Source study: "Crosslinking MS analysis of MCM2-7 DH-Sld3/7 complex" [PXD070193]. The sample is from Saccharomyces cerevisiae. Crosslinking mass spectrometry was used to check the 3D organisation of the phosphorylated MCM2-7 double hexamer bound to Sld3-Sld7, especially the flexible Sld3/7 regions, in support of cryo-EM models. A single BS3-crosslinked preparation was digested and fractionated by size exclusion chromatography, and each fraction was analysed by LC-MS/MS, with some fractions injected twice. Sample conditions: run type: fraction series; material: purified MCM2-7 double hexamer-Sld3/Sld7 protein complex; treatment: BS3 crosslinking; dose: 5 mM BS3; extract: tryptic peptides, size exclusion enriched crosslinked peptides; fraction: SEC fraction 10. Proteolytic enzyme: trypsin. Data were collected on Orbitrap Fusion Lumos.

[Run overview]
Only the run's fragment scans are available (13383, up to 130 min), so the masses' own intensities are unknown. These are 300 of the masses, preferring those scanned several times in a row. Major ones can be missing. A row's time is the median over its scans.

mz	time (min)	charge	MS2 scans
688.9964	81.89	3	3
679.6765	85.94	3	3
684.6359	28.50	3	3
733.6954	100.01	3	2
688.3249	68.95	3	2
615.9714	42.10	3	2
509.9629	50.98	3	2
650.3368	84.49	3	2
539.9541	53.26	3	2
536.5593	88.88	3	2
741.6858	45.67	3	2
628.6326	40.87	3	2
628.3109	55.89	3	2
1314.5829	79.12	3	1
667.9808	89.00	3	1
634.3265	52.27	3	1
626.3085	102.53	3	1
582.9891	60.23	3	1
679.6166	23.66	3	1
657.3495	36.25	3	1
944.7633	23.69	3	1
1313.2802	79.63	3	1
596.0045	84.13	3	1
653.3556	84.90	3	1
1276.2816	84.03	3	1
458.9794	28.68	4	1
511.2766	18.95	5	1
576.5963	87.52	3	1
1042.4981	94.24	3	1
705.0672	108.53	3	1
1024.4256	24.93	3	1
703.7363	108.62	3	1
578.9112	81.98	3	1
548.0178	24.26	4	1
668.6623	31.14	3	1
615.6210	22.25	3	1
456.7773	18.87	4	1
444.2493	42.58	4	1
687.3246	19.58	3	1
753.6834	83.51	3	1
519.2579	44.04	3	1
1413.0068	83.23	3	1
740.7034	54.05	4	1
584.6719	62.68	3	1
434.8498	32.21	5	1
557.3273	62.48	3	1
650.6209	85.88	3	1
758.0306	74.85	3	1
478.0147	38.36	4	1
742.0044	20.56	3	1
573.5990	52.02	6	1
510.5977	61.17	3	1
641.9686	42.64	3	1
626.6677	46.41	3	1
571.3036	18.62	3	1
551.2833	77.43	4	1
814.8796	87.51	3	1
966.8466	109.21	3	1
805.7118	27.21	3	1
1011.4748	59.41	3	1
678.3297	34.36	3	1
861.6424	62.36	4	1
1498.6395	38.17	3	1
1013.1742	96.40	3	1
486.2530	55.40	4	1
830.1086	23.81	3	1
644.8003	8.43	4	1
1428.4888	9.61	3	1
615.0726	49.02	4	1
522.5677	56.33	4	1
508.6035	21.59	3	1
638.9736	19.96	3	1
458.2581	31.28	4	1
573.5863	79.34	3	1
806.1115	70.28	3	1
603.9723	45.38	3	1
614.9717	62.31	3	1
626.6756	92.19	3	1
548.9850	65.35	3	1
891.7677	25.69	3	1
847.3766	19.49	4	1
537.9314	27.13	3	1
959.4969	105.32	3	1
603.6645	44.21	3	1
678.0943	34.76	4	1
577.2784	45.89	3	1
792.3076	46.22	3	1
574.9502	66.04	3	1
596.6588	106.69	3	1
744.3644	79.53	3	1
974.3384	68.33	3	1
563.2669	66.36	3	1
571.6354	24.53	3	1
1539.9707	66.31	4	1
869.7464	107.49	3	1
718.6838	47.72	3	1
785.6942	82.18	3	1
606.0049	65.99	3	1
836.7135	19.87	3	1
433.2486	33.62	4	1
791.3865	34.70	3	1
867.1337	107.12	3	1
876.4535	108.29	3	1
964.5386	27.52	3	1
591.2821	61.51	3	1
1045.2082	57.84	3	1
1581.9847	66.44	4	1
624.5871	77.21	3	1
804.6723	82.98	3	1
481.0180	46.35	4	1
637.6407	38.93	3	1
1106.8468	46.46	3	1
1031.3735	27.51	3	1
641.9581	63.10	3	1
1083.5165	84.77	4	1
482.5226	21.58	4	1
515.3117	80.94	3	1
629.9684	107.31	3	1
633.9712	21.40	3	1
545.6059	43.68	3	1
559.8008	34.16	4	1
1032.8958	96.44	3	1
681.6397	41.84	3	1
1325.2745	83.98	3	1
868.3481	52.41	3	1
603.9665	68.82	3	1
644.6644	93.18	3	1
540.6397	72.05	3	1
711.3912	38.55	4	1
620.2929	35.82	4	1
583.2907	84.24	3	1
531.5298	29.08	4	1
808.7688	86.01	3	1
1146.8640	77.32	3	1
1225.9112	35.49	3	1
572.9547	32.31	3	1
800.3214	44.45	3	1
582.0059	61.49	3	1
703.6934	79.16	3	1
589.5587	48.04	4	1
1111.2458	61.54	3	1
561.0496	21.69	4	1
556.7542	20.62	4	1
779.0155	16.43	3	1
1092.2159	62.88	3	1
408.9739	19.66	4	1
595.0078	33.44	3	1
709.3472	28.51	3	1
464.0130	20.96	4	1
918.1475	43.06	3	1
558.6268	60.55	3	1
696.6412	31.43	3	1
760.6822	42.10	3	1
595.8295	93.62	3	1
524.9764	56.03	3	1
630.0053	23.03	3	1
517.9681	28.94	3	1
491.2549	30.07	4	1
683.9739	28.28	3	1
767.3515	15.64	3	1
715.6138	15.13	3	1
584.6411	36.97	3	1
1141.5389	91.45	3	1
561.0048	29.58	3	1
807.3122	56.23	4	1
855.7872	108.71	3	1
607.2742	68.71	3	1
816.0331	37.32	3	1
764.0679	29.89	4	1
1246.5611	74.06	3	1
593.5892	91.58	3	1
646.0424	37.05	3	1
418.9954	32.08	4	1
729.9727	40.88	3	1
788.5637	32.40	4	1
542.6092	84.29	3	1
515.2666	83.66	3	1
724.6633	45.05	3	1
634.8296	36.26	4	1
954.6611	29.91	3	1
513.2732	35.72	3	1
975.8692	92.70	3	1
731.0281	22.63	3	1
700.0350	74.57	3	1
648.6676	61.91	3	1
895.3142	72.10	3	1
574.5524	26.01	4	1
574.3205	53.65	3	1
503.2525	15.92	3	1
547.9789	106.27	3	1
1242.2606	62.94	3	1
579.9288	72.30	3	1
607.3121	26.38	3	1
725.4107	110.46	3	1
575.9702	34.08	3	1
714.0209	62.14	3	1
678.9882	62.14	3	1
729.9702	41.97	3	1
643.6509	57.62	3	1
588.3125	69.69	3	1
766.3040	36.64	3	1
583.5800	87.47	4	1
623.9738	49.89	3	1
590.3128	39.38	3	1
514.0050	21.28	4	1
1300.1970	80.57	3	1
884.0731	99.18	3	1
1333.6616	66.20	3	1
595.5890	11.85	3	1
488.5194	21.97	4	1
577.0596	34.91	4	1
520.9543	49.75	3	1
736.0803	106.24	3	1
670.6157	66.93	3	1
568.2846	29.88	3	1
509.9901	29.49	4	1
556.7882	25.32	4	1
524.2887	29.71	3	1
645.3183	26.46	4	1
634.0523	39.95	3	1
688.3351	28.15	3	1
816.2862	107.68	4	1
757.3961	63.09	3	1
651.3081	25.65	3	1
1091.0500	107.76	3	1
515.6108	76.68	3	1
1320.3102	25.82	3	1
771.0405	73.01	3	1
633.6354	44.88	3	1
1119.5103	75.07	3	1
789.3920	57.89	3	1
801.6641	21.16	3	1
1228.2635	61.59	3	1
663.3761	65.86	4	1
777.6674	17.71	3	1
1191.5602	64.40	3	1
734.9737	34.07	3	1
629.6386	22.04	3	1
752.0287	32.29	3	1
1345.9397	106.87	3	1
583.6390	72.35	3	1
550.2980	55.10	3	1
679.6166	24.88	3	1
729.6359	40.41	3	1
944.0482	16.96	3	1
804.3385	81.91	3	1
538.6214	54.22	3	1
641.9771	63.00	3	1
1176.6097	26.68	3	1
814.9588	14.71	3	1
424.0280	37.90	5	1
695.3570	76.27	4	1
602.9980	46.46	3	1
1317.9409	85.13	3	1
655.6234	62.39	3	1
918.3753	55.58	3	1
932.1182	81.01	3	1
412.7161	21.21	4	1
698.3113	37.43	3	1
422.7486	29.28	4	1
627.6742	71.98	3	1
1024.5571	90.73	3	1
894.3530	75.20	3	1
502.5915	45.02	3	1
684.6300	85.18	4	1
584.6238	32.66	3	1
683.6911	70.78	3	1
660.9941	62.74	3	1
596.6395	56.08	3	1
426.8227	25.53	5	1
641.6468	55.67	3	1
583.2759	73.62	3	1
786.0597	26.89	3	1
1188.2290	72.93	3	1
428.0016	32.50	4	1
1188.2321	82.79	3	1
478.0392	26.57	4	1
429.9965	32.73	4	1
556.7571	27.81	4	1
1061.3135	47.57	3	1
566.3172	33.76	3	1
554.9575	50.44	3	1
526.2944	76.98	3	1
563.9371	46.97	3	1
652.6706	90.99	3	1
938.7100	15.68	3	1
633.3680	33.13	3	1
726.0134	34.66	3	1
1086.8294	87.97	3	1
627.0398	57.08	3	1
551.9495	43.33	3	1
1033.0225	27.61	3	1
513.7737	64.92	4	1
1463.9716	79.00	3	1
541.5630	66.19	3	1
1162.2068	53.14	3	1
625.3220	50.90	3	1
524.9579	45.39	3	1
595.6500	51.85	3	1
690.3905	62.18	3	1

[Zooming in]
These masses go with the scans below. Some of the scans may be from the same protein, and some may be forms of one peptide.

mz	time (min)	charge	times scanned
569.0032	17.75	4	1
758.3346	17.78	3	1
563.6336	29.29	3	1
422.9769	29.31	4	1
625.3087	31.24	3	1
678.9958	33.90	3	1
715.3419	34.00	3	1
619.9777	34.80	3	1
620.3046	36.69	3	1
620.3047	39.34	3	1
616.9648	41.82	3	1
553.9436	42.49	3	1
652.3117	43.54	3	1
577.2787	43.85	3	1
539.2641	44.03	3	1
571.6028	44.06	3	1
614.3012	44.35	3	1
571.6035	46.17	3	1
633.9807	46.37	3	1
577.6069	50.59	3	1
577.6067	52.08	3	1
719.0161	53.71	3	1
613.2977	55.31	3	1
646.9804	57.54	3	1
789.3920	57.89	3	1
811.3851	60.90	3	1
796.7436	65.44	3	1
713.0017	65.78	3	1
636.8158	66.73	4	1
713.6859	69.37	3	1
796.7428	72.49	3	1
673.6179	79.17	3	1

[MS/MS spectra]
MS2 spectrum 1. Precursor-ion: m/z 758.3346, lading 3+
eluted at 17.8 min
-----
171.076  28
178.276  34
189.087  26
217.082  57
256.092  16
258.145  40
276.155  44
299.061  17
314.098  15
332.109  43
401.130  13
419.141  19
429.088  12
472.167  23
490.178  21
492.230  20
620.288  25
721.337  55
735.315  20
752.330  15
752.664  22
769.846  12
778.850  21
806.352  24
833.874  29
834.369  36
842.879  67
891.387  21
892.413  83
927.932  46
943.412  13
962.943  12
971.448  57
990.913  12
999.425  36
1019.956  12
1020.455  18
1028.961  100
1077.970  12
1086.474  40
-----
Likeliest peptide: TDDSAVQDVRNEHADQTDEK (very high, 99%)
Protein: DDK kinase regulatory subunit DBF4 (DBF4, P32325)
Ion assignments:
1028.961: y18^2
892.413: y15^2
842.879: y14^2
971.448: y17^2
217.082: b2
721.337: y12^2
927.932: y16^2
276.155: y2
332.109: b3
1086.474: y19^2
258.145: y2-H2O
999.425: b18^2
834.369: y14-NH3^2
833.874: y14-H2O^2
189.087: a2
620.288: y5
806.352: y7
472.167: b5-H2O
752.664: precursor-NH3^3
778.850: y13^2
490.178: b5
891.387: b16^2
492.230: y4
735.315: y6
419.141: b4
1020.455: y18-NH3^2
314.098: b3-H2O
752.330: precursor-H2O^3
401.130: b4-H2O
943.412: y8
1019.956: y18-H2O^2
769.846: b14^2
962.943: y17-NH3^2
1077.970: y19-NH3^2
990.913: b18-NH3^2

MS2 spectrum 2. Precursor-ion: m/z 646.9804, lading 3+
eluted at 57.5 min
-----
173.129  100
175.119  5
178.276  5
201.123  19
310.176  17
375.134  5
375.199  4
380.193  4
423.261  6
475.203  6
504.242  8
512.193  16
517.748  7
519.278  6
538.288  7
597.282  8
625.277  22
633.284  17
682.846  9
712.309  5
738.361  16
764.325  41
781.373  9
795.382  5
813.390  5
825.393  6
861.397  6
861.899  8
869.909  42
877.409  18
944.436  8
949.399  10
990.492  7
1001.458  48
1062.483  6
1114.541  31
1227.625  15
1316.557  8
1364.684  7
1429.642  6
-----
Likeliest peptide: TVNMEHLIGYNEDIYK (very high, 99%)
Protein: Minichromosome maintenance protein 5 (MCM5, P29496)
Ion assignments:
173.129: a2
1001.458: y8
869.909: y14^2
1114.541: y9
201.123: b2
310.176: y2
512.193: internal NMEH
738.361: y12-H2O^2
1227.625: y10
682.846: y11^2
781.373: y6
861.899: y14-NH3^2 iso1
944.436: y7
1364.684: y11
538.288: y4
861.397: y14-NH3^2
423.261: y3
825.393: b7
712.309: b6
375.134: internal NME
380.193: internal EHL

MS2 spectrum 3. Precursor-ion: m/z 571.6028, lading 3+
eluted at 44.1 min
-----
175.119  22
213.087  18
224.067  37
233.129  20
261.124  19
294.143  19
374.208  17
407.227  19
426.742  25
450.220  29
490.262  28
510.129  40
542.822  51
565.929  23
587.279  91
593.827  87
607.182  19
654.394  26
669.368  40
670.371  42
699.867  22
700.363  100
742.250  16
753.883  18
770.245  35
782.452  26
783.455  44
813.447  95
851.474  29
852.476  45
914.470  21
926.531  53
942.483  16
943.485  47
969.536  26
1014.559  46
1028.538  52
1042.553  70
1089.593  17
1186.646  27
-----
Likeliest peptide: N(-nh3)C(cam)GPDPYIIIHESSK (moderate, 75%)
Protein: Minichromosome maintenance protein 5 (MCM5, P29496), if the peptide is right
Ion assignments:
700.363: y6
813.447: y7
587.279: y5
593.827: y10^2
926.531: y8
510.129: b5-NH3
770.245: b7-NH3
450.220: y4
1186.646: y10
565.929: precursor-NH3^3
699.867: y12^2
233.129: internal PY-CO
407.227: y7^2
607.182: b6-NH3
261.124: internal PY
294.143: y5^2
213.087: internal PD
1089.593: y9
374.208: internal PYI

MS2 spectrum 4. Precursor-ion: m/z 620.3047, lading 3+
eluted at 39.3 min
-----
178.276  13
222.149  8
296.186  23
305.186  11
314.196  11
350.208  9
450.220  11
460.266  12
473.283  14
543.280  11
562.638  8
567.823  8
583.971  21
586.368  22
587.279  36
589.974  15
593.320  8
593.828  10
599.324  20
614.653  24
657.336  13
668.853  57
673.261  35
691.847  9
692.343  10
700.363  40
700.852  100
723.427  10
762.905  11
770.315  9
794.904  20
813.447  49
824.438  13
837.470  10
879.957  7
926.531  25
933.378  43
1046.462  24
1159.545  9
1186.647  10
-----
Likeliest peptide: KN(deam)C(cam)GPDPYIIIHESSK (high, 85%)
Protein: Minichromosome maintenance protein 5 (MCM5, P29496)
Ion assignments:
813.447: y7
933.378: b8
700.363: y6
587.279: y5
673.261: b6
926.531: y8
1046.462: b9
450.220: y4
1186.647: y10
593.828: y10^2
1159.545: b10
770.315: b7

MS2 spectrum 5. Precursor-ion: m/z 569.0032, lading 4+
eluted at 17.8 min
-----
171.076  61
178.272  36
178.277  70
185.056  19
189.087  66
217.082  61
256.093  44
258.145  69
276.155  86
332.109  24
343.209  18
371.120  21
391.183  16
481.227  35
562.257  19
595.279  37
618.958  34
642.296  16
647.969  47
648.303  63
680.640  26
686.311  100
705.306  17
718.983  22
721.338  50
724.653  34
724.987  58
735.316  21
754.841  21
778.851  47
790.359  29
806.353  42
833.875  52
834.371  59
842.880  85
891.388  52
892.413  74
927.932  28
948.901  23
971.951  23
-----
The same neutral mass as scan 1, at another charge and at about the same time. Recurring here: that scan's y2, y6, y7, y12^2, y13^2, y14^2, y15^2 and y16^2.
Likeliest peptide: TDDSAVQDVRNEHADQTDEK (very high, 99%)
Protein: DDK kinase regulatory subunit DBF4 (DBF4, P32325)
Ion assignments:
686.311: y18^3
276.155: y2
842.880: y14^2
892.413: y15^2
258.145: y2-H2O
189.087: a2
648.303: y17^3 iso1
217.082: b2
834.371: y14-NH3^2
724.987: y19^3 iso1
891.388: b16^2
833.875: y14-H2O^2
721.338: y12^2
778.851: y13^2
647.969: y17^3
806.353: y7
595.279: y15^3
481.227: y12^3
724.653: y19^3
618.958: y16^3
927.932: y16^2
332.109: b3
735.316: y6
562.257: y14^3
391.183: y3

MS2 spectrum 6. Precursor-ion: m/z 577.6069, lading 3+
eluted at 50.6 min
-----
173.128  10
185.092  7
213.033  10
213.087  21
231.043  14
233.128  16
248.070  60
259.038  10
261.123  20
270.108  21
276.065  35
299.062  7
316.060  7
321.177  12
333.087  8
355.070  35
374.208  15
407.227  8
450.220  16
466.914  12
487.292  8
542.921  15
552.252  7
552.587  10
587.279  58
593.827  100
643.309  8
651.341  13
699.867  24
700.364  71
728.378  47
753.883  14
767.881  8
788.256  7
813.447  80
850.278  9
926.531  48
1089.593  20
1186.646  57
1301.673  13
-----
Compared with scan 4, this peptide measures about 128.09 Da lighter. Recurring here: scan 4's y4, y5, y6, y7, y8, y10 and y10^2.
Likeliest peptide: N(deam)C(cam)GPDPYIIIHESSK (very high, 99%)
Protein: Minichromosome maintenance protein 5 (MCM5, P29496)
Ion assignments:
593.827: y10^2
813.447: y7
700.364: y6
248.070: a2
587.279: y5
1186.646: y10
926.531: y8
728.378: y13^2
276.065: b2
699.867: y12^2
213.087: internal PD
270.108: internal GPD
261.123: internal PY
1089.593: y9
450.220: y4
233.128: internal PY-CO
374.208: internal PYI
1301.673: y11
651.341: y11^2
466.914: y12^3
321.177: y3
259.038: b2-NH3
333.087: b3
407.227: y7^2
487.292: internal PYII
316.060: b3-NH3
185.092: internal PD-CO
788.256: b7-NH3

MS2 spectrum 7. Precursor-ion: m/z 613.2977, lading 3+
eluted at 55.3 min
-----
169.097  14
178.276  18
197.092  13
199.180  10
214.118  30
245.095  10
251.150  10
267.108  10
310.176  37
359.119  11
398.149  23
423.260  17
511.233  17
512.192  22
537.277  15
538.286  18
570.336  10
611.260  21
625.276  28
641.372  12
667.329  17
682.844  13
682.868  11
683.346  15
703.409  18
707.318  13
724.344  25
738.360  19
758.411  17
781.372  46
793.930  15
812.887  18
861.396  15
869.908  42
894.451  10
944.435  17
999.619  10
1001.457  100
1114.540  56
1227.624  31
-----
Relative to scan 2, this peptide measures about 101.05 Da lighter. The peaks in common include scan 2's y4, y6, y7, y8, y9, y10, y11^2 and y14^2. Moved by the same mass: that scan's b6 to 611.260 (b5 here), b7 to 724.344 (b6 here).
Likeliest peptide: VNMEHLIGYNEDIYK (very high, 99%)
Protein: Minichromosome maintenance protein 5 (MCM5, P29496)
Ion assignments:
1001.457: y8
1114.540: y9
781.372: y6
869.908: y14^2
310.176: y2
1227.624: y10
214.118: b2
724.344: b6
398.149: internal MEH
512.192: internal NMEH
611.260: b5
738.360: y12-H2O^2
812.887: y13^2
538.286: y4
667.329: y5
423.260: y3
944.435: y7
511.233: internal MEHL
861.396: y14-NH3^2
683.346: y11^2 iso1
682.844: y11^2
197.092: b2-NH3
707.318: b6-NH3
359.119: internal NED
894.451: b8
251.150: internal HL
267.108: internal EH

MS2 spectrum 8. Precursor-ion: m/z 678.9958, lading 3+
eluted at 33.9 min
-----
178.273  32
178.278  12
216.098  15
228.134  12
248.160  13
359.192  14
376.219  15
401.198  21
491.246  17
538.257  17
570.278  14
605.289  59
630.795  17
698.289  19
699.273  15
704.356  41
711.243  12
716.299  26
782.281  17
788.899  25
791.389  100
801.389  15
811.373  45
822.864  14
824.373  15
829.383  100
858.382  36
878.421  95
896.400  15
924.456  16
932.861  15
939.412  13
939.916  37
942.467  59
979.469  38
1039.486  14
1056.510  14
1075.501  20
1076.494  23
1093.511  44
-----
Likeliest peptide: QYHADTLLNTSSVNDQTK (very high, 99%)
Protein: DDK kinase regulatory subunit DBF4 (DBF4, P32325)
Ion assignments:
829.383: b7
791.389: y7
878.421: y8
942.467: b8
605.289: y5
811.373: b7-H2O
1093.511: y10
704.356: y6
979.469: y9
716.299: b6
1076.494: y10-NH3
1075.501: y10-H2O
698.289: b6-H2O
491.246: y4
538.257: y10-H2O^2
924.456: b8-H2O
699.273: b6-NH3
216.098: internal NT
376.219: y3
801.389: a7
359.192: y3-NH3
570.278: b10-H2O^2
1056.510: b9
1039.486: b9-NH3
248.160: y2
228.134: internal LN

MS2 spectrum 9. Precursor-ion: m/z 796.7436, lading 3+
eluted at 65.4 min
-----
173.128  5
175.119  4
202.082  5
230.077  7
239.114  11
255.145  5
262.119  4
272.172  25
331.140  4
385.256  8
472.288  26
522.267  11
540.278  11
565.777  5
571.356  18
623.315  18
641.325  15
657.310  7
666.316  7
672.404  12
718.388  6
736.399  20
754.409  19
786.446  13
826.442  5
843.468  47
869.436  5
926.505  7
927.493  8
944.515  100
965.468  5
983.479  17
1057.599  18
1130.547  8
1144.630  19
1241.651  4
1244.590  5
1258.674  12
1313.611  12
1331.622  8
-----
Likeliest peptide: HTTSITIN(deam)NFNSITGNTVSLPR (high, 95%)
Protein: Minichromosome maintenance protein 5 (MCM5, P29496)
Ion assignments:
944.515: y9
843.468: y8
472.288: y4
272.172: y2
736.399: b7-H2O
754.409: b7
1144.630: y11
571.356: y5
623.315: b6-H2O
1057.599: y10
983.479: b9
641.325: b6
786.446: y7
1313.611: b12-H2O
672.404: y6
1258.674: y12
540.278: b5
522.267: b5-H2O
239.114: b2
1130.547: b10
1331.622: b12
385.256: y3
927.493: y9-NH3
657.310: b12-H2O^2
666.316: b12^2
926.505: y9-H2O
230.077: internal N(deam)N
255.145: y2-NH3
965.468: b9-H2O
826.442: y8-NH3
202.082: internal NS
565.777: b10^2
1244.590: b11
869.436: b8
1241.651: y12-NH3
175.119: y1
262.119: internal NF

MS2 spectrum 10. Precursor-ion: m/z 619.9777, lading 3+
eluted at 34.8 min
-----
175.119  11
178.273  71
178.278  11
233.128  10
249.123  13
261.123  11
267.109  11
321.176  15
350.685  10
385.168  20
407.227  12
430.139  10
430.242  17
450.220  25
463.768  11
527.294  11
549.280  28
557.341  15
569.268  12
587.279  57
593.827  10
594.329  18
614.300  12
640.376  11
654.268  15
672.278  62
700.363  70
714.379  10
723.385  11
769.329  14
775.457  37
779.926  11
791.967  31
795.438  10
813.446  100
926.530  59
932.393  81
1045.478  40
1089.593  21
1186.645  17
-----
Against scan 4, the neutral mass is about 0.98 Da lighter. Recurring here: that scan's y4, y5, y6, y7, y8, y10 and y10^2. Moved by the same mass: scan 4's b6 to 672.278, b7 to 769.329, b8 to 932.393, b9 to 1045.478.
Likeliest peptide: KNC(cam)GPDPYIIIHESSK (very high, 99%)
Protein: Minichromosome maintenance protein 5 (MCM5, P29496)
Ion assignments:
813.446: y7
932.393: b8
700.363: y6
672.278: b6
926.530: y8
587.279: y5
1045.478: b9
450.220: y4
1089.593: y9
385.168: b7^2
1186.645: y10
654.268: b6-H2O
321.176: y3
769.329: b7
407.227: y7^2
614.300: precursor-NH3^3
569.268: y5-H2O
261.123: internal PY
463.768: y8^2
267.109: internal HE
350.685: y6^2
233.128: internal PY-CO
593.827: y10^2
795.438: y7-H2O
430.139: internal C(cam)GPD

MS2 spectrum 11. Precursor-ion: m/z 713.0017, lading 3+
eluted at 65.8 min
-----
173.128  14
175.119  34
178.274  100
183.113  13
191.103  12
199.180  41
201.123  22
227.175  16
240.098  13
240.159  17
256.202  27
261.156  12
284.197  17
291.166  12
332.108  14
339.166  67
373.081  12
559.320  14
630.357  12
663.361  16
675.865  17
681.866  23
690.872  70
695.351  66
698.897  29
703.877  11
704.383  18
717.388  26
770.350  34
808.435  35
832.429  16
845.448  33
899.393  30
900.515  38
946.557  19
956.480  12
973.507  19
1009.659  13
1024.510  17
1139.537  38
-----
Likeliest peptide: RIYFDITDDVEMNTYNK (high, 90%)
Protein: DDK kinase regulatory subunit DBF4 (DBF4, P32325)
Ion assignments:
695.351: b5
1139.537: b9
808.435: b6
770.350: y6
899.393: y7
1024.510: b8
332.108: internal TDD
261.156: y2

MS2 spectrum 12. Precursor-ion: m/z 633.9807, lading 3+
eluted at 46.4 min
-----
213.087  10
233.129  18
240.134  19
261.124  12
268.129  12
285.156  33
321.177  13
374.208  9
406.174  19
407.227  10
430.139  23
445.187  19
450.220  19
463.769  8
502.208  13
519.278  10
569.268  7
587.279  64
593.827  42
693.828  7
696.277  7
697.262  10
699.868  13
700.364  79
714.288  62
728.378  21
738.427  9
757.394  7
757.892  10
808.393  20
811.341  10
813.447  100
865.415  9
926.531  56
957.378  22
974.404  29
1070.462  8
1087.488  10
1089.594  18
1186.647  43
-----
Against scan 10, the neutral mass is about 42.01 Da heavier. Recurring here: scan 10's y6, y7, y7^2, y8, y8^2, y9, y10 and y10^2. Moved by the same mass, divided by the ion's charge: scan 10's b6 to 714.288, b7 to 811.341, b7^2 to 406.174, b8 to 974.404, b9 to 1087.488.
Likeliest peptide: (ac)-KNC(cam)GPDPYIIIHESSK (high, 90%)
Protein: Minichromosome maintenance protein 5 (MCM5, P29496)
Ion assignments:
813.447: y7
700.364: y6
587.279: y5
714.288: b6
926.531: y8
1186.647: y10
593.827: y10^2
285.156: b2
974.404: b8
430.139: internal C(cam)GPD
957.378: b8-NH3
728.378: y13^2
808.393: y14^2
450.220: y4
445.187: b3
406.174: b7^2
1089.594: y9
233.129: internal PY-CO
502.208: b4
321.177: y3
699.868: y12^2
261.124: internal PY
268.129: b2-NH3
697.262: b6-NH3
407.227: y7^2
811.341: b7
213.087: internal PD
1087.488: b9
865.415: y15^2
374.208: internal PYI
1070.462: b9-NH3
463.769: y8^2
569.268: y5-H2O
696.277: b6-H2O

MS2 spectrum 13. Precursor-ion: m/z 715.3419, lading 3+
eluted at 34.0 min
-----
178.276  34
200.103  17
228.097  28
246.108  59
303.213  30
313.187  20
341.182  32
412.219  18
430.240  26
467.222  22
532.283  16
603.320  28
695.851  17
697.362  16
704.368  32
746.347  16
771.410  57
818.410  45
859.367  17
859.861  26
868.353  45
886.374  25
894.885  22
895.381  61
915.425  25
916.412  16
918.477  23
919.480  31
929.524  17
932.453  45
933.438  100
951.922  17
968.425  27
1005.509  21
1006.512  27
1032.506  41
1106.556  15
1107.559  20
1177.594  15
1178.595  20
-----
Likeliest peptide: ASGAHQSNDVATSFGNGLGPTR (high, 90%)
Protein: DDK kinase regulatory subunit DBF4 (DBF4, P32325)
Ion assignments:
771.410: y8
868.353: b9
430.240: y4
918.477: y9
1005.509: y10
1107.559: y11 iso1
1178.595: y12 iso1
697.362: y7-NH3
1106.556: y11
1177.594: y12

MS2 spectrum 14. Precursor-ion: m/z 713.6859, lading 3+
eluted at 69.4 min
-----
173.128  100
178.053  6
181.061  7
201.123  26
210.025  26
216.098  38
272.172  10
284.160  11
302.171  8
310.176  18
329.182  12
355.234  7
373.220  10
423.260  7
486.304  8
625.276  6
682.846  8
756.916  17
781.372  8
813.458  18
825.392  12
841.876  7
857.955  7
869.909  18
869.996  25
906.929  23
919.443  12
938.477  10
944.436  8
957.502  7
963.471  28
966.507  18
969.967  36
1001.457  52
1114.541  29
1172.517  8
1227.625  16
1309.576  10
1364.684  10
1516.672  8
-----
Against scan 2, the neutral mass is about 200.12 Da heavier. The peaks in common include that scan's y6, y7, y8, y9, y10, y11, y11^2 and y14^2.
Likeliest peptide: SLTVNMEHLIGYNEDIYK (very high, 99%)
Protein: Minichromosome maintenance protein 5 (MCM5, P29496)
Ion assignments:
173.128: a2
1001.457: y8
969.967: y16^2
1114.541: y9
201.123: b2
906.929: b16-NH3^2
869.909: y14^2
310.176: y2
1227.625: y10
919.443: y15^2
284.160: b3-H2O
1364.684: y11
302.171: b3
682.846: y11^2
781.372: y6
944.436: y7
423.260: y3

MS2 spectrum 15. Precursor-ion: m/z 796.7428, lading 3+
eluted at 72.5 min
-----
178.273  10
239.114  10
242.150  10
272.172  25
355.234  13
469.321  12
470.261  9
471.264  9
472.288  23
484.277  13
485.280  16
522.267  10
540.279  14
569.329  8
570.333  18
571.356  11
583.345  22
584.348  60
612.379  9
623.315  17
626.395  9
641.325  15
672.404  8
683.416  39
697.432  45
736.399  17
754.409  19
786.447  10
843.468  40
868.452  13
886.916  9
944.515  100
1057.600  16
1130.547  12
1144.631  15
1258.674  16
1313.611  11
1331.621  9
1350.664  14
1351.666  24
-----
Same precursor as scan 9, but 7 min later. A modification may sit on another residue here, which would move the fragments between the two sites. Recurring here: that scan's y5, y6, y7, y8, y9, y10, y11 and y12.
Likeliest peptide: HTTSITINN(deam)FNSITGNTVSLPR (high, 90%)
Protein: Minichromosome maintenance protein 5 (MCM5, P29496)
Ion assignments:
944.515: y9
843.468: y8
272.172: y2
472.288: y4
754.409: b7
736.399: b7-H2O
623.315: b6-H2O
1258.674: y12
1057.600: y10
641.325: b6
1144.631: y11
540.279: b5
868.452: b8
1130.547: b10
571.356: y5
1313.611: b12-H2O
239.114: b2
522.267: b5-H2O
786.447: y7
1331.621: b12
672.404: y6

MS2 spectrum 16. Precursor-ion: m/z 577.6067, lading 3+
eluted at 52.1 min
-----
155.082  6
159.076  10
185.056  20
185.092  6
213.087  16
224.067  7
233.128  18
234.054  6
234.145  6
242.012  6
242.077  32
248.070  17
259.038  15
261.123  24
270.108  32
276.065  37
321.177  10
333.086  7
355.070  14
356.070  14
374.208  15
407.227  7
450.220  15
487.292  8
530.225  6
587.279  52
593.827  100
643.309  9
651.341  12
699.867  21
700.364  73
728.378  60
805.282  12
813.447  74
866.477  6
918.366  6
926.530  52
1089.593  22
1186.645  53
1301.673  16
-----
Same precursor as scan 6. Recurring here: that scan's y8, y9, y10, y10^2, y11, y11^2, y12^2 and y13^2.
Likeliest peptide: N(deam)C(cam)GPDPYIIIHESSK (very high, 99%)
Protein: Minichromosome maintenance protein 5 (MCM5, P29496)
Ion assignments:
593.827: y10^2
813.447: y7
700.364: y6
728.378: y13^2
1186.645: y10
587.279: y5
926.530: y8
276.065: b2
270.108: internal GPD
261.123: internal PY
1089.593: y9
699.867: y12^2
233.128: internal PY-CO
248.070: a2
213.087: internal PD
1301.673: y11
374.208: internal PYI
450.220: y4
259.038: b2-NH3
651.341: y11^2
805.282: b7
321.177: y3
487.292: internal PYII
407.227: y7^2
333.086: b3
918.366: b8
155.082: internal GP
185.092: internal PD-CO
234.145: y2

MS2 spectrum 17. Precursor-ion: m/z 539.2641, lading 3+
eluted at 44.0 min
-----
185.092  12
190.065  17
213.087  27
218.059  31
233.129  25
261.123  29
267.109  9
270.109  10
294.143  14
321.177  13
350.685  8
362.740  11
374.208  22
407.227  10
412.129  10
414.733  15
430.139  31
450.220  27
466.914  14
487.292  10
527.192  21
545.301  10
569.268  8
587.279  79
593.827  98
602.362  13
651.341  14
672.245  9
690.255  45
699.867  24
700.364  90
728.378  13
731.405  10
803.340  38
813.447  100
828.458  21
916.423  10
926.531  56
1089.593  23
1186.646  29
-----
Against scan 10, this peptide measures about 242.14 Da lighter. The peaks in common include that scan's y6, y6^2, y7, y7^2, y8, y9, y10 and y10^2. Shifted by that mass: that scan's b6 to 430.139 (b4 here), b7 to 527.192 (b5 here), b8 to 690.255 (b6 here), b9 to 803.340 (b7 here).
Likeliest peptide: C(cam)GPDPYIIIHESSK (very high, 99%)
Protein: Minichromosome maintenance protein 5 (MCM5, P29496)
Ion assignments:
813.447: y7
593.827: y10^2
700.364: y6
587.279: y5
926.531: y8
690.255: b6
803.340: b7
218.059: b2
430.139: b4
1186.646: y10
261.123: internal PY
450.220: y4
213.087: internal PD
233.129: internal PY-CO
699.867: y12^2
1089.593: y9
374.208: internal PYI
527.192: b5
190.065: a2
294.143: y5^2
651.341: y11^2
466.914: y12^3
321.177: y3
728.378: y13^2
185.092: internal PD-CO
916.423: b8
270.109: internal GPD
407.227: y7^2
487.292: internal PYII
545.301: y9^2
412.129: b4-H2O
672.245: b6-H2O
267.109: internal HE
350.685: y6^2
569.268: y5-H2O

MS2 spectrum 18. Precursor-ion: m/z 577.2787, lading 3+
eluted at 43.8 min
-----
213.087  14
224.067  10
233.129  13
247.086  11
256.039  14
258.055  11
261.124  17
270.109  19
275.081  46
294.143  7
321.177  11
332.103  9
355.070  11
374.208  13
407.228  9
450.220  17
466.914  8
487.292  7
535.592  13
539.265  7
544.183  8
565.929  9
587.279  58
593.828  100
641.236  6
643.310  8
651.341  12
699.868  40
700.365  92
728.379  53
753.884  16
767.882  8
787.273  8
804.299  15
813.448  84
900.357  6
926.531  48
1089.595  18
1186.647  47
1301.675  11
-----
Against scan 16, this peptide measures about 0.98 Da lighter. Recurring here: scan 16's y8, y9, y10, y10^2, y11, y11^2, y12^2 and y13^2. Moved by the same mass: scan 16's b2 to 275.081, b3 to 332.103, b7 to 804.299.
Likeliest peptide: NC(cam)GPDPYIIIHESSK (very high, 99%)
Protein: Minichromosome maintenance protein 5 (MCM5, P29496)
Ion assignments:
593.828: y10^2
700.365: y6
813.448: y7
587.279: y5
728.379: y13^2
926.531: y8
1186.647: y10
275.081: b2
699.868: y12^2
270.109: internal GPD
1089.595: y9
450.220: y4
261.124: internal PY
804.299: b7
213.087: internal PD
233.129: internal PY-CO
374.208: internal PYI
651.341: y11^2
258.055: b2-NH3
1301.675: y11
321.177: y3
247.086: a2
407.228: y7^2
332.103: b3
544.183: b5
787.273: b7-NH3
466.914: y12^3
539.265: y14^3
487.292: internal PYII
294.143: y5^2
900.357: b8-NH3
641.236: b6

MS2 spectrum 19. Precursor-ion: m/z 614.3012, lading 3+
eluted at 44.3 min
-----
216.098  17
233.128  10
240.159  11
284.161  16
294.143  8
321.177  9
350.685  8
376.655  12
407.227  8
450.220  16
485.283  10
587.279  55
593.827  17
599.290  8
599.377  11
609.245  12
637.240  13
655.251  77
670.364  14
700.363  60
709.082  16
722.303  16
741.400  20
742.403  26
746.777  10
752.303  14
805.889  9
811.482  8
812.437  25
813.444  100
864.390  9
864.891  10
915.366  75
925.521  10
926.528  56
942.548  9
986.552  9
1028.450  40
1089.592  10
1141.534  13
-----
Against scan 10, the neutral mass is about 17.03 Da lighter. Shared peaks include that scan's y5, y6, y6^2, y7, y7^2, y8, y9 and y10^2. Moved by the same mass, divided by the ion's charge: scan 10's b6 to 655.251, b7 to 752.303, b7^2 to 376.655, b8 to 915.366, b9 to 1028.450.
Likeliest peptide: KN(-nh3)C(cam)GPDPYIIIHESSK (moderate, 70%)
Protein: Minichromosome maintenance protein 5 (MCM5, P29496), if the peptide is right
Ion assignments:
813.444: y7
655.251: b6
915.366: b8
700.363: y6
926.528: y8
587.279: y5
1028.450: b9
593.827: y10^2
450.220: y4
752.303: b7
637.240: b6-H2O
1141.534: b10
376.655: b7^2
1089.592: y9
321.177: y3
294.143: y5^2
407.227: y7^2
350.685: y6^2

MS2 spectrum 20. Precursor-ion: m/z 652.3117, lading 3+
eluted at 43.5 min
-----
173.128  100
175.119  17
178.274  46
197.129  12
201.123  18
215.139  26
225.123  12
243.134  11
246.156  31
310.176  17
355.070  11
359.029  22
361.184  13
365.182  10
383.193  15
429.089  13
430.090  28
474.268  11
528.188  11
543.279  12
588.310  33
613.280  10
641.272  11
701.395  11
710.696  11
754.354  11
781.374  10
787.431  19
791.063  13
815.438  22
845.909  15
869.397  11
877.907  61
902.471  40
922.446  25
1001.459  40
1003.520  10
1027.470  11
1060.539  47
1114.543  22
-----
Against scan 2, this peptide measures about 15.99 Da heavier. Shared peaks include that scan's b2, y2, y6, y8 and y9. Moved by the same mass, divided by the ion's charge: scan 2's y14^2 to 877.907.
Likeliest peptide: TVNM(ox)EHLIGYNEDIYK (moderate, 80%); alternatively TVNMEH(ox)LIGYNEDIYK (very low, 5%)
The doubt is over which residue is modified.
Protein: Minichromosome maintenance protein 5 (MCM5, P29496)
Ion assignments (best match):
173.128: a2
877.907: y14^2
1001.459: y8
1114.543: y9
201.123: b2
310.176: y2
845.909: y14-CH4SO^2
528.188: internal NM(ox)EH
869.397: y14-NH3^2
781.374: y6

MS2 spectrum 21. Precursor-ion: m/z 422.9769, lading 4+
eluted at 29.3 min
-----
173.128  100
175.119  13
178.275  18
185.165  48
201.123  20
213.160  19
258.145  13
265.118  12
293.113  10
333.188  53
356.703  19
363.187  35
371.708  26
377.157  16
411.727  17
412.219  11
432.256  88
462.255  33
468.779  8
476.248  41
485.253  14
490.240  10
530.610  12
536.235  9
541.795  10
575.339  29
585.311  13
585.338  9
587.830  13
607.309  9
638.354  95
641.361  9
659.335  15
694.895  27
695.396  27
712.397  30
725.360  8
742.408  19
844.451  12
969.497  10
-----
Likeliest peptide: VKYESLEQHIVSEK (very high, 99%)
Protein: DDK kinase regulatory subunit DBF4 (DBF4, P32325)
Ion assignments:
476.248: y8-H2O^2
363.187: y3
462.255: y4
712.397: y6
575.339: y5
356.703: y6^2
411.727: y7-H2O^2
485.253: y8^2
585.311: y10^2
258.145: y2-H2O
530.610: y13^3
412.219: y7-NH3^2
541.795: y9^2
969.497: y8
607.309: b5

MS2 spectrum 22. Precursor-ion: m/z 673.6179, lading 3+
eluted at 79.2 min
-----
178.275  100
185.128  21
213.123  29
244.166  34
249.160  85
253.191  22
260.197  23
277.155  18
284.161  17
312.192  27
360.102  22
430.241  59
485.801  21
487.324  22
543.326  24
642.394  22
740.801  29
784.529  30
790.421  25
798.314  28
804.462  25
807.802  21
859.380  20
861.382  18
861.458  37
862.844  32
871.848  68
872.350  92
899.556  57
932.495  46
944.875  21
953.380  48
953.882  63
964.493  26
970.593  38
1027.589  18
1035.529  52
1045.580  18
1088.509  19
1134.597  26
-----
Likeliest peptide: no reliable match

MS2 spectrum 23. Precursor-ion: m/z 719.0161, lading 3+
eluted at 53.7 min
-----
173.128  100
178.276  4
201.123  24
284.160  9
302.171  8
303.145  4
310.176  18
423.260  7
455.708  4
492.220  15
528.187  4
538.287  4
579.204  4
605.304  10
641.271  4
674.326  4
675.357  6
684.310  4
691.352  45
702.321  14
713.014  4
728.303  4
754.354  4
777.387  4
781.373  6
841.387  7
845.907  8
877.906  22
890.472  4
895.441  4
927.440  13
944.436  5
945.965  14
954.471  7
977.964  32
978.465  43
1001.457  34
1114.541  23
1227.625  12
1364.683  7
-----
Against scan 14, this peptide measures about 15.99 Da heavier. Shared peaks include that scan's y2, y3, y6, y7, y8, y9, y10 and y11. Moved by the same mass, divided by the ion's charge: scan 14's y14^2 to 877.906, y15^2 to 927.440, y16^2 to 977.964.
Likeliest peptide: SLTVNM(ox)EHLIGYNEDIYK (very high, 98%)
Protein: Minichromosome maintenance protein 5 (MCM5, P29496)
Ion assignments:
173.128: a2
978.465: y16^2 iso1
1001.457: y8
977.964: y16^2
201.123: b2
1114.541: y9
877.906: y14^2
310.176: y2
945.965: y16-CH4SO^2
927.440: y15^2
1227.625: y10
284.160: b3-H2O
845.907: y14-CH4SO^2
302.171: b3
1364.683: y11
423.260: y3
781.373: y6
944.436: y7
713.014: precursor-H2O^3
674.326: y11-NH3^2
538.287: y4
455.708: b8-H2O^2
895.441: y15-CH4SO^2
528.187: internal NM(ox)EH

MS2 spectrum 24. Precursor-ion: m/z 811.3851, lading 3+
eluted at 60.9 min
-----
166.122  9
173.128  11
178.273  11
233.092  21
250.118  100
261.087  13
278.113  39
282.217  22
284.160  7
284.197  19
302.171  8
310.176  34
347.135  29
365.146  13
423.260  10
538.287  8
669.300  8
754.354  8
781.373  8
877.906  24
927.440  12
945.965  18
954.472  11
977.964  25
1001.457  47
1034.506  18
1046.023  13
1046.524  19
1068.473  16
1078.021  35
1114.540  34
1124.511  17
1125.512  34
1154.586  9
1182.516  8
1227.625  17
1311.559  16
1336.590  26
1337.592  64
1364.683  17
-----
Compared with scan 23, the neutral mass is about 277.11 Da heavier. Recurring here: scan 23's y6, y8, y9, y10, y11, y14^2, y15^2 and y16^2.
Likeliest peptide: NYSLTVNM(ox)EHLIGYNEDIYK (very high, 99%)
Protein: Minichromosome maintenance protein 5 (MCM5, P29496)
Ion assignments:
250.118: a2
1001.457: y8
278.113: b2
1078.021: y18^2
1114.540: y9
310.176: y2
347.135: b3-H2O
977.964: y16^2
877.906: y14^2
284.197: internal LIG
1046.524: y18-CH4SO^2 iso1
1034.506: y17^2
945.965: y16-CH4SO^2
1227.625: y10
1364.683: y11
1068.473: b9
1046.023: y18-CH4SO^2
261.087: b2-NH3
365.146: b3
927.440: y15^2
423.260: y3
538.287: y4
302.171: internal SLT
781.373: y6
284.160: internal SLT-H2O

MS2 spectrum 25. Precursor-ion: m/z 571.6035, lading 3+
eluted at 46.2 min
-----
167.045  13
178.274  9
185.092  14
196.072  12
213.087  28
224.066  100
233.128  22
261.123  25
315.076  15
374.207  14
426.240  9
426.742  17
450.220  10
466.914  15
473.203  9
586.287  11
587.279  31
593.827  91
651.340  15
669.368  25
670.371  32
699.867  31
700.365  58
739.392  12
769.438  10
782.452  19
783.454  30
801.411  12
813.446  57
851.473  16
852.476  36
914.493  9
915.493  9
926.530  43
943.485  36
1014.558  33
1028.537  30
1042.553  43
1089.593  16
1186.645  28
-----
Relative to scan 18, this peptide measures about 17.03 Da lighter. Shared peaks include scan 18's y7, y8, y9, y10, y10^2, y11^2, y12^2 and y12^3. Moved by the same mass: scan 18's b3 to 315.076.
Likeliest peptide: N(-nh3)C(cam)GPDPYIIIHESSK (moderate, 75%)
Protein: Minichromosome maintenance protein 5 (MCM5, P29496), if the peptide is right
Ion assignments:
593.827: y10^2
700.365: y6
813.446: y7
926.530: y8
699.867: y12^2
587.279: y5
1186.645: y10
1089.593: y9
651.340: y11^2
466.914: y12^3
315.076: b3
374.207: internal PYI
586.287: internal PDPYI
450.220: y4
473.203: internal PDPY

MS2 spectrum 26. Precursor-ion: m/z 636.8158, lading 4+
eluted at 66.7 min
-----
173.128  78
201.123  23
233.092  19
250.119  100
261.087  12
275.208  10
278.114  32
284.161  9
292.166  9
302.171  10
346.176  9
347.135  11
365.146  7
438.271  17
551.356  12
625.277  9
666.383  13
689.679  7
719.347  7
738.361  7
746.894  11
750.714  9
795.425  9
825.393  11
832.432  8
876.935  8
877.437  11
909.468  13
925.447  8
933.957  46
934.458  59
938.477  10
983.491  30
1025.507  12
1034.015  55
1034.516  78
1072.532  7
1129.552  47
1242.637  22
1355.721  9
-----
Against scan 24, this peptide measures about 112.10 Da heavier. Shared peaks include scan 24's b2 and b3. Moved by the same mass, divided by the ion's charge: scan 24's y14^2 to 933.957 (y15^2 here), y15^2 to 983.491 (y16^2 here), y16^2 to 1034.015 (y17^2 here).
Likeliest peptide: NYSLTVNMEHLIGYNEDIYKK (very high, 99%)
Protein: Minichromosome maintenance protein 5 (MCM5, P29496)
Ion assignments:
250.119: a2
1034.516: y17^2 iso1
173.128: internal SL-CO
934.458: y15^2 iso1
1034.015: y17^2
1129.552: y9
933.957: y15^2
278.114: b2
983.491: y16^2
201.123: internal SL
1242.637: y10
438.271: y3
666.383: y5
909.468: y7
261.087: b2-NH3
551.356: y4
1025.507: y17-NH3^2
746.894: y12^2
347.135: b3-H2O
877.437: y14^2 iso1
275.208: y2
302.171: internal SLT
795.425: y6
1355.721: y11
284.161: internal SLT-H2O
292.166: internal YK
876.935: y14^2
925.447: y15-NH3^2
365.146: b3
689.679: y17^3
1072.532: y8

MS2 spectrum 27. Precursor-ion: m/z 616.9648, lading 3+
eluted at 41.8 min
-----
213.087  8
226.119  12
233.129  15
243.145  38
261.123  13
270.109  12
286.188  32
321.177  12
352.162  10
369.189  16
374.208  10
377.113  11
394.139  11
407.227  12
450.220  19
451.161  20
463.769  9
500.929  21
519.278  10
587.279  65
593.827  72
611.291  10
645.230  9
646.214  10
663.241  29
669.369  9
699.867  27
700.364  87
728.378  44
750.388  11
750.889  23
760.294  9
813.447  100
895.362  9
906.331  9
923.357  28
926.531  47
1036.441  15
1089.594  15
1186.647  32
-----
Against scan 10, the neutral mass is about 9.04 Da lighter. Recurring here: that scan's y6, y7, y7^2, y8, y8^2, y9, y10 and y10^2. Moved by the same mass: scan 10's b6 to 663.241, b7 to 760.294, b8 to 923.357, b9 to 1036.441.
Likeliest peptide: KNC(triox)GPDPYIIIHESSK (high, 90%)
Protein: Minichromosome maintenance protein 5 (MCM5, P29496)
Ion assignments:
813.447: y7
700.364: y6
593.827: y10^2
587.279: y5
926.531: y8
728.378: y13^2
243.145: b2
1186.647: y10
663.241: b6
923.357: b8
699.867: y12^2
451.161: b4
450.220: y4
1089.594: y9
1036.441: b9
233.129: internal PY-CO
261.123: internal PY
407.227: y7^2
270.109: internal GPD
321.177: y3
226.119: b2-NH3
377.113: b3-NH3
394.139: b3
646.214: b6-NH3
374.208: internal PYI
611.291: precursor-NH3^3
463.769: y8^2
760.294: b7
906.331: b8-NH3
645.230: b6-H2O
895.362: a8
213.087: internal PD

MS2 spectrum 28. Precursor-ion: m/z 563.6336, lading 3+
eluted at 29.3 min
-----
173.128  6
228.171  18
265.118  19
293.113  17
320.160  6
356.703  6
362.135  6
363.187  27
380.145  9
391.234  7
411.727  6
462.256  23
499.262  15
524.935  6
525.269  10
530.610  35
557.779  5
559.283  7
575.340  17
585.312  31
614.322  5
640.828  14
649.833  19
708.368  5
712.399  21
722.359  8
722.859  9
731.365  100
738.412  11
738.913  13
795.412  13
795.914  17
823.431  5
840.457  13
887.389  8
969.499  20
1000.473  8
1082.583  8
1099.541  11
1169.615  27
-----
The same neutral mass as scan 21, at another charge and at about the same time. Recurring here: that scan's y3, y4, y5, y6, y6^2, y8, y10^2 and y13^3.
Likeliest peptide: VKYESLEQHIVSEK (very high, 99%)
Protein: DDK kinase regulatory subunit DBF4 (DBF4, P32325)
Ion assignments:
731.365: y12^2
530.610: y13^3
585.312: y10^2
363.187: y3
1169.615: y10
462.256: y4
712.399: y6
969.499: y8
265.118: internal YE-CO
649.833: y11^2
228.171: b2
575.340: y5
293.113: internal YE
795.914: y13^2 iso1
640.828: y11-H2O^2
840.457: y7
795.412: y13^2
380.145: internal YES
722.859: y12-NH3^2
1082.583: y9
722.359: y12-H2O^2
391.234: b3
356.703: y6^2
411.727: y7-H2O^2
362.135: internal YES-H2O
557.779: b9^2
823.431: y7-NH3
614.322: b10^2

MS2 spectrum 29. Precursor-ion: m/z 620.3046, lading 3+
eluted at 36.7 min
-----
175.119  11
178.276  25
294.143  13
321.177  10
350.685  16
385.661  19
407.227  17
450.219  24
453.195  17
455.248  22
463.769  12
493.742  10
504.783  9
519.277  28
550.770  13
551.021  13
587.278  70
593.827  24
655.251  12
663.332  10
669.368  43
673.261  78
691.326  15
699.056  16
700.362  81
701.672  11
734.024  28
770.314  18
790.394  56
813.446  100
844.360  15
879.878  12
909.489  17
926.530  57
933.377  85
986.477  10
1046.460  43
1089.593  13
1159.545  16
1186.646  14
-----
Same precursor as scan 4, but 3 min earlier. Shared peaks include scan 4's b10, y4, y5, y6, y7, y8, y10 and y10^2.
Likeliest peptide: KN(deam)C(cam)GPDPYIIIHESSK (high, 95%)
Protein: Minichromosome maintenance protein 5 (MCM5, P29496)
Ion assignments:
813.446: y7
933.377: b8
700.362: y6
673.261: b6
587.278: y5
926.530: y8
1046.460: b9
450.219: y4
593.827: y10^2
385.661: b7^2
770.314: b7
407.227: y7^2
1159.545: b10
350.685: y6^2
1186.646: y10
294.143: y5^2
1089.593: y9
463.769: y8^2
655.251: b6-H2O
321.177: y3

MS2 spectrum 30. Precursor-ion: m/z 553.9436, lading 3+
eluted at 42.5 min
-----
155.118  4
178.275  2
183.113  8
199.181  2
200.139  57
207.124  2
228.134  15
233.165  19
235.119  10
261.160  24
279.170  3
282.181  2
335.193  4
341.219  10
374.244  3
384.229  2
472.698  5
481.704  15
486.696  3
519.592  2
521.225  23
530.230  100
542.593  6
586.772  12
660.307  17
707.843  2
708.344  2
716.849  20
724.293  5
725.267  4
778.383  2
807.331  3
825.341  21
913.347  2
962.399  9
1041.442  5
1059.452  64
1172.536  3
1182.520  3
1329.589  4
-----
Likeliest peptide: NLIFIPHTC(cam)NDSTK (very high, 99%)
Protein: DDK kinase regulatory subunit DBF4 (DBF4, P32325)
Ion assignments:
530.230: y9^2
1059.452: y9
200.139: a2
261.160: internal IF
521.225: y9-H2O^2
825.341: y7
716.849: y12^2
233.165: internal IF-CO
660.307: y11^2
228.134: b2
481.704: y8^2
586.772: y10^2
341.219: b3
235.119: internal PH
962.399: y8
724.293: y6
1041.442: y9-H2O
472.698: y8-H2O^2
335.193: y3
725.267: internal PHTC(cam)ND
374.244: internal LIF
1172.536: y10
807.331: y7-H2O
708.344: y12-H2O^2 iso1
207.124: internal PH-CO
707.843: y12-H2O^2

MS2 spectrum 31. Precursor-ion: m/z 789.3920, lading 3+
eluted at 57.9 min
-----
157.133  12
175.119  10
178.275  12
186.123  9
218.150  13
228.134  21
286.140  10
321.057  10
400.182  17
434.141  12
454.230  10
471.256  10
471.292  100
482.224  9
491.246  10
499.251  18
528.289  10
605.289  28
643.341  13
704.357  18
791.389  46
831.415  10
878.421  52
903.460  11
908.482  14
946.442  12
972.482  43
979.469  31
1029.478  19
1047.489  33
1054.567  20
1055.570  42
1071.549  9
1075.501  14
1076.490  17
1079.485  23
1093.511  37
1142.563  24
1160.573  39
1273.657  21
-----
Against scan 8, the neutral mass is about 331.19 Da heavier. Shared peaks include that scan's y4, y5, y6, y7, y8, y9 and y10. Shifted by that mass: that scan's b6 to 1047.489 (b9 here), b7 to 1160.573 (b10 here), b8 to 1273.657 (b11 here).
Likeliest peptide: ALFQYHADTLLNTSSVNDQTK (very high, 99%)
Protein: DDK kinase regulatory subunit DBF4 (DBF4, P32325)
Ion assignments:
878.421: y8
791.389: y7
1160.573: b10
1093.511: y10
1047.489: b9
979.469: y9
605.289: y5
1142.563: b10-H2O
1273.657: b11
228.134: internal LN
1029.478: b9-H2O
704.357: y6
1076.490: y10-NH3
1075.501: y10-H2O
946.442: b8
157.133: a2
491.246: y4
831.415: b7

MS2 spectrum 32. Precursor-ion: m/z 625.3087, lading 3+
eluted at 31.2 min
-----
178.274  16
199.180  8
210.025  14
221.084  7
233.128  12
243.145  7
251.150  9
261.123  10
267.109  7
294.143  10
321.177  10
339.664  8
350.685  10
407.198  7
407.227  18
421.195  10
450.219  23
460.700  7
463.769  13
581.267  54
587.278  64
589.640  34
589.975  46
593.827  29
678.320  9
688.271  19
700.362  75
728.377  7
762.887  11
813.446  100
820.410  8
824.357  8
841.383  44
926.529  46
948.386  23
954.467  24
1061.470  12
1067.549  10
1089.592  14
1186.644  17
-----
Relative to scan 10, this peptide measures about 15.99 Da heavier. The peaks in common include scan 10's y6^2, y7, y7^2, y8, y8^2, y9, y10 and y10^2. Shifted by that mass: that scan's b6 to 688.271, b8 to 948.386, b9 to 1061.470.
Likeliest peptide: KNC(cam)GP(ox)DPYIIIHESSK (moderate, 70%)
Protein: Minichromosome maintenance protein 5 (MCM5, P29496), if the peptide is right
Ion assignments:
813.446: y7
700.362: y6
587.278: y5
926.529: y8
593.827: y10^2
948.386: b8
450.219: y4
688.271: b6
407.227: y7^2
1186.644: y10
1089.592: y9
463.769: y8^2
1061.470: b9
233.128: internal PY-CO
294.143: y5^2
350.685: y6^2
321.177: y3
261.123: internal PY
251.150: internal IH
267.109: internal HE
243.145: b2

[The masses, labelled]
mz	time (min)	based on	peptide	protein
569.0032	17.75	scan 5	TDDSAVQDVRNEHADQTDEK	DBF4
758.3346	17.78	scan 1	TDDSAVQDVRNEHADQTDEK	DBF4
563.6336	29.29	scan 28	VKYESLEQHIVSEK	DBF4
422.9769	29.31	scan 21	VKYESLEQHIVSEK	DBF4
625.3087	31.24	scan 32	KNC(cam)GP(ox)DPYIIIHESSK (uncertain)	MCM5, if the peptide is right
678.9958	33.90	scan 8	QYHADTLLNTSSVNDQTK	DBF4
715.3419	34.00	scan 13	ASGAHQSNDVATSFGNGLGPTR	DBF4
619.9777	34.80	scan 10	KNC(cam)GPDPYIIIHESSK	MCM5
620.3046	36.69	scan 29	KN(deam)C(cam)GPDPYIIIHESSK	MCM5
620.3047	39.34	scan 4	KN(deam)C(cam)GPDPYIIIHESSK	MCM5
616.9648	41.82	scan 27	KNC(triox)GPDPYIIIHESSK	MCM5
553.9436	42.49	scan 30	NLIFIPHTC(cam)NDSTK	DBF4
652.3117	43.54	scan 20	TVNM(ox)EHLIGYNEDIYK (site uncertain)	MCM5
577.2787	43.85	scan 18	NC(cam)GPDPYIIIHESSK	MCM5
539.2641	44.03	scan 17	C(cam)GPDPYIIIHESSK	MCM5
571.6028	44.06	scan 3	N(-nh3)C(cam)GPDPYIIIHESSK (uncertain)	MCM5, if the peptide is right
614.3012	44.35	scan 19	KN(-nh3)C(cam)GPDPYIIIHESSK (uncertain)	MCM5, if the peptide is right
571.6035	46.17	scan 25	N(-nh3)C(cam)GPDPYIIIHESSK (uncertain)	MCM5, if the peptide is right
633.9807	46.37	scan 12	(ac)-KNC(cam)GPDPYIIIHESSK	MCM5
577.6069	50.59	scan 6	N(deam)C(cam)GPDPYIIIHESSK	MCM5
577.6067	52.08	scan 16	N(deam)C(cam)GPDPYIIIHESSK	MCM5
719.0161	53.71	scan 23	SLTVNM(ox)EHLIGYNEDIYK	MCM5
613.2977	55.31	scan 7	VNMEHLIGYNEDIYK	MCM5
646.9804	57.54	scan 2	TVNMEHLIGYNEDIYK	MCM5
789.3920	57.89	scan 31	ALFQYHADTLLNTSSVNDQTK	DBF4
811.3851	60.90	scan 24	NYSLTVNM(ox)EHLIGYNEDIYK	MCM5
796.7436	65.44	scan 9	HTTSITIN(deam)NFNSITGNTVSLPR	MCM5
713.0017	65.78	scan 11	RIYFDITDDVEMNTYNK	DBF4
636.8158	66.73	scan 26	NYSLTVNMEHLIGYNEDIYKK	MCM5
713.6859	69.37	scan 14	SLTVNMEHLIGYNEDIYK	MCM5
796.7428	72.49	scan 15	HTTSITINN(deam)FNSITGNTVSLPR	MCM5
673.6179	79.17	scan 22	unlabelled	-

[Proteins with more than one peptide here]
- Scans 1, 5, 8, 11, 13, 21, 28, 30 and 31: 7 peptides of DDK kinase regulatory subunit DBF4 (DBF4, P32325). These scans cover residues 125-141, 342-376, 397-416, 495-516 and 666-679 of its 704 residues.
- Scans 2, 4, 6, 7, 9, 10, 12, 14, 15, 16, 17, 18, 20, 23, 24, 26, 27 and 29: 9 peptides of Minichromosome maintenance protein 5 (MCM5, P29496). These scans cover residues 58-78, 188-209 and 234-249 of its 775 residues. Scans 3, 19, 25 and 32 may belong here too.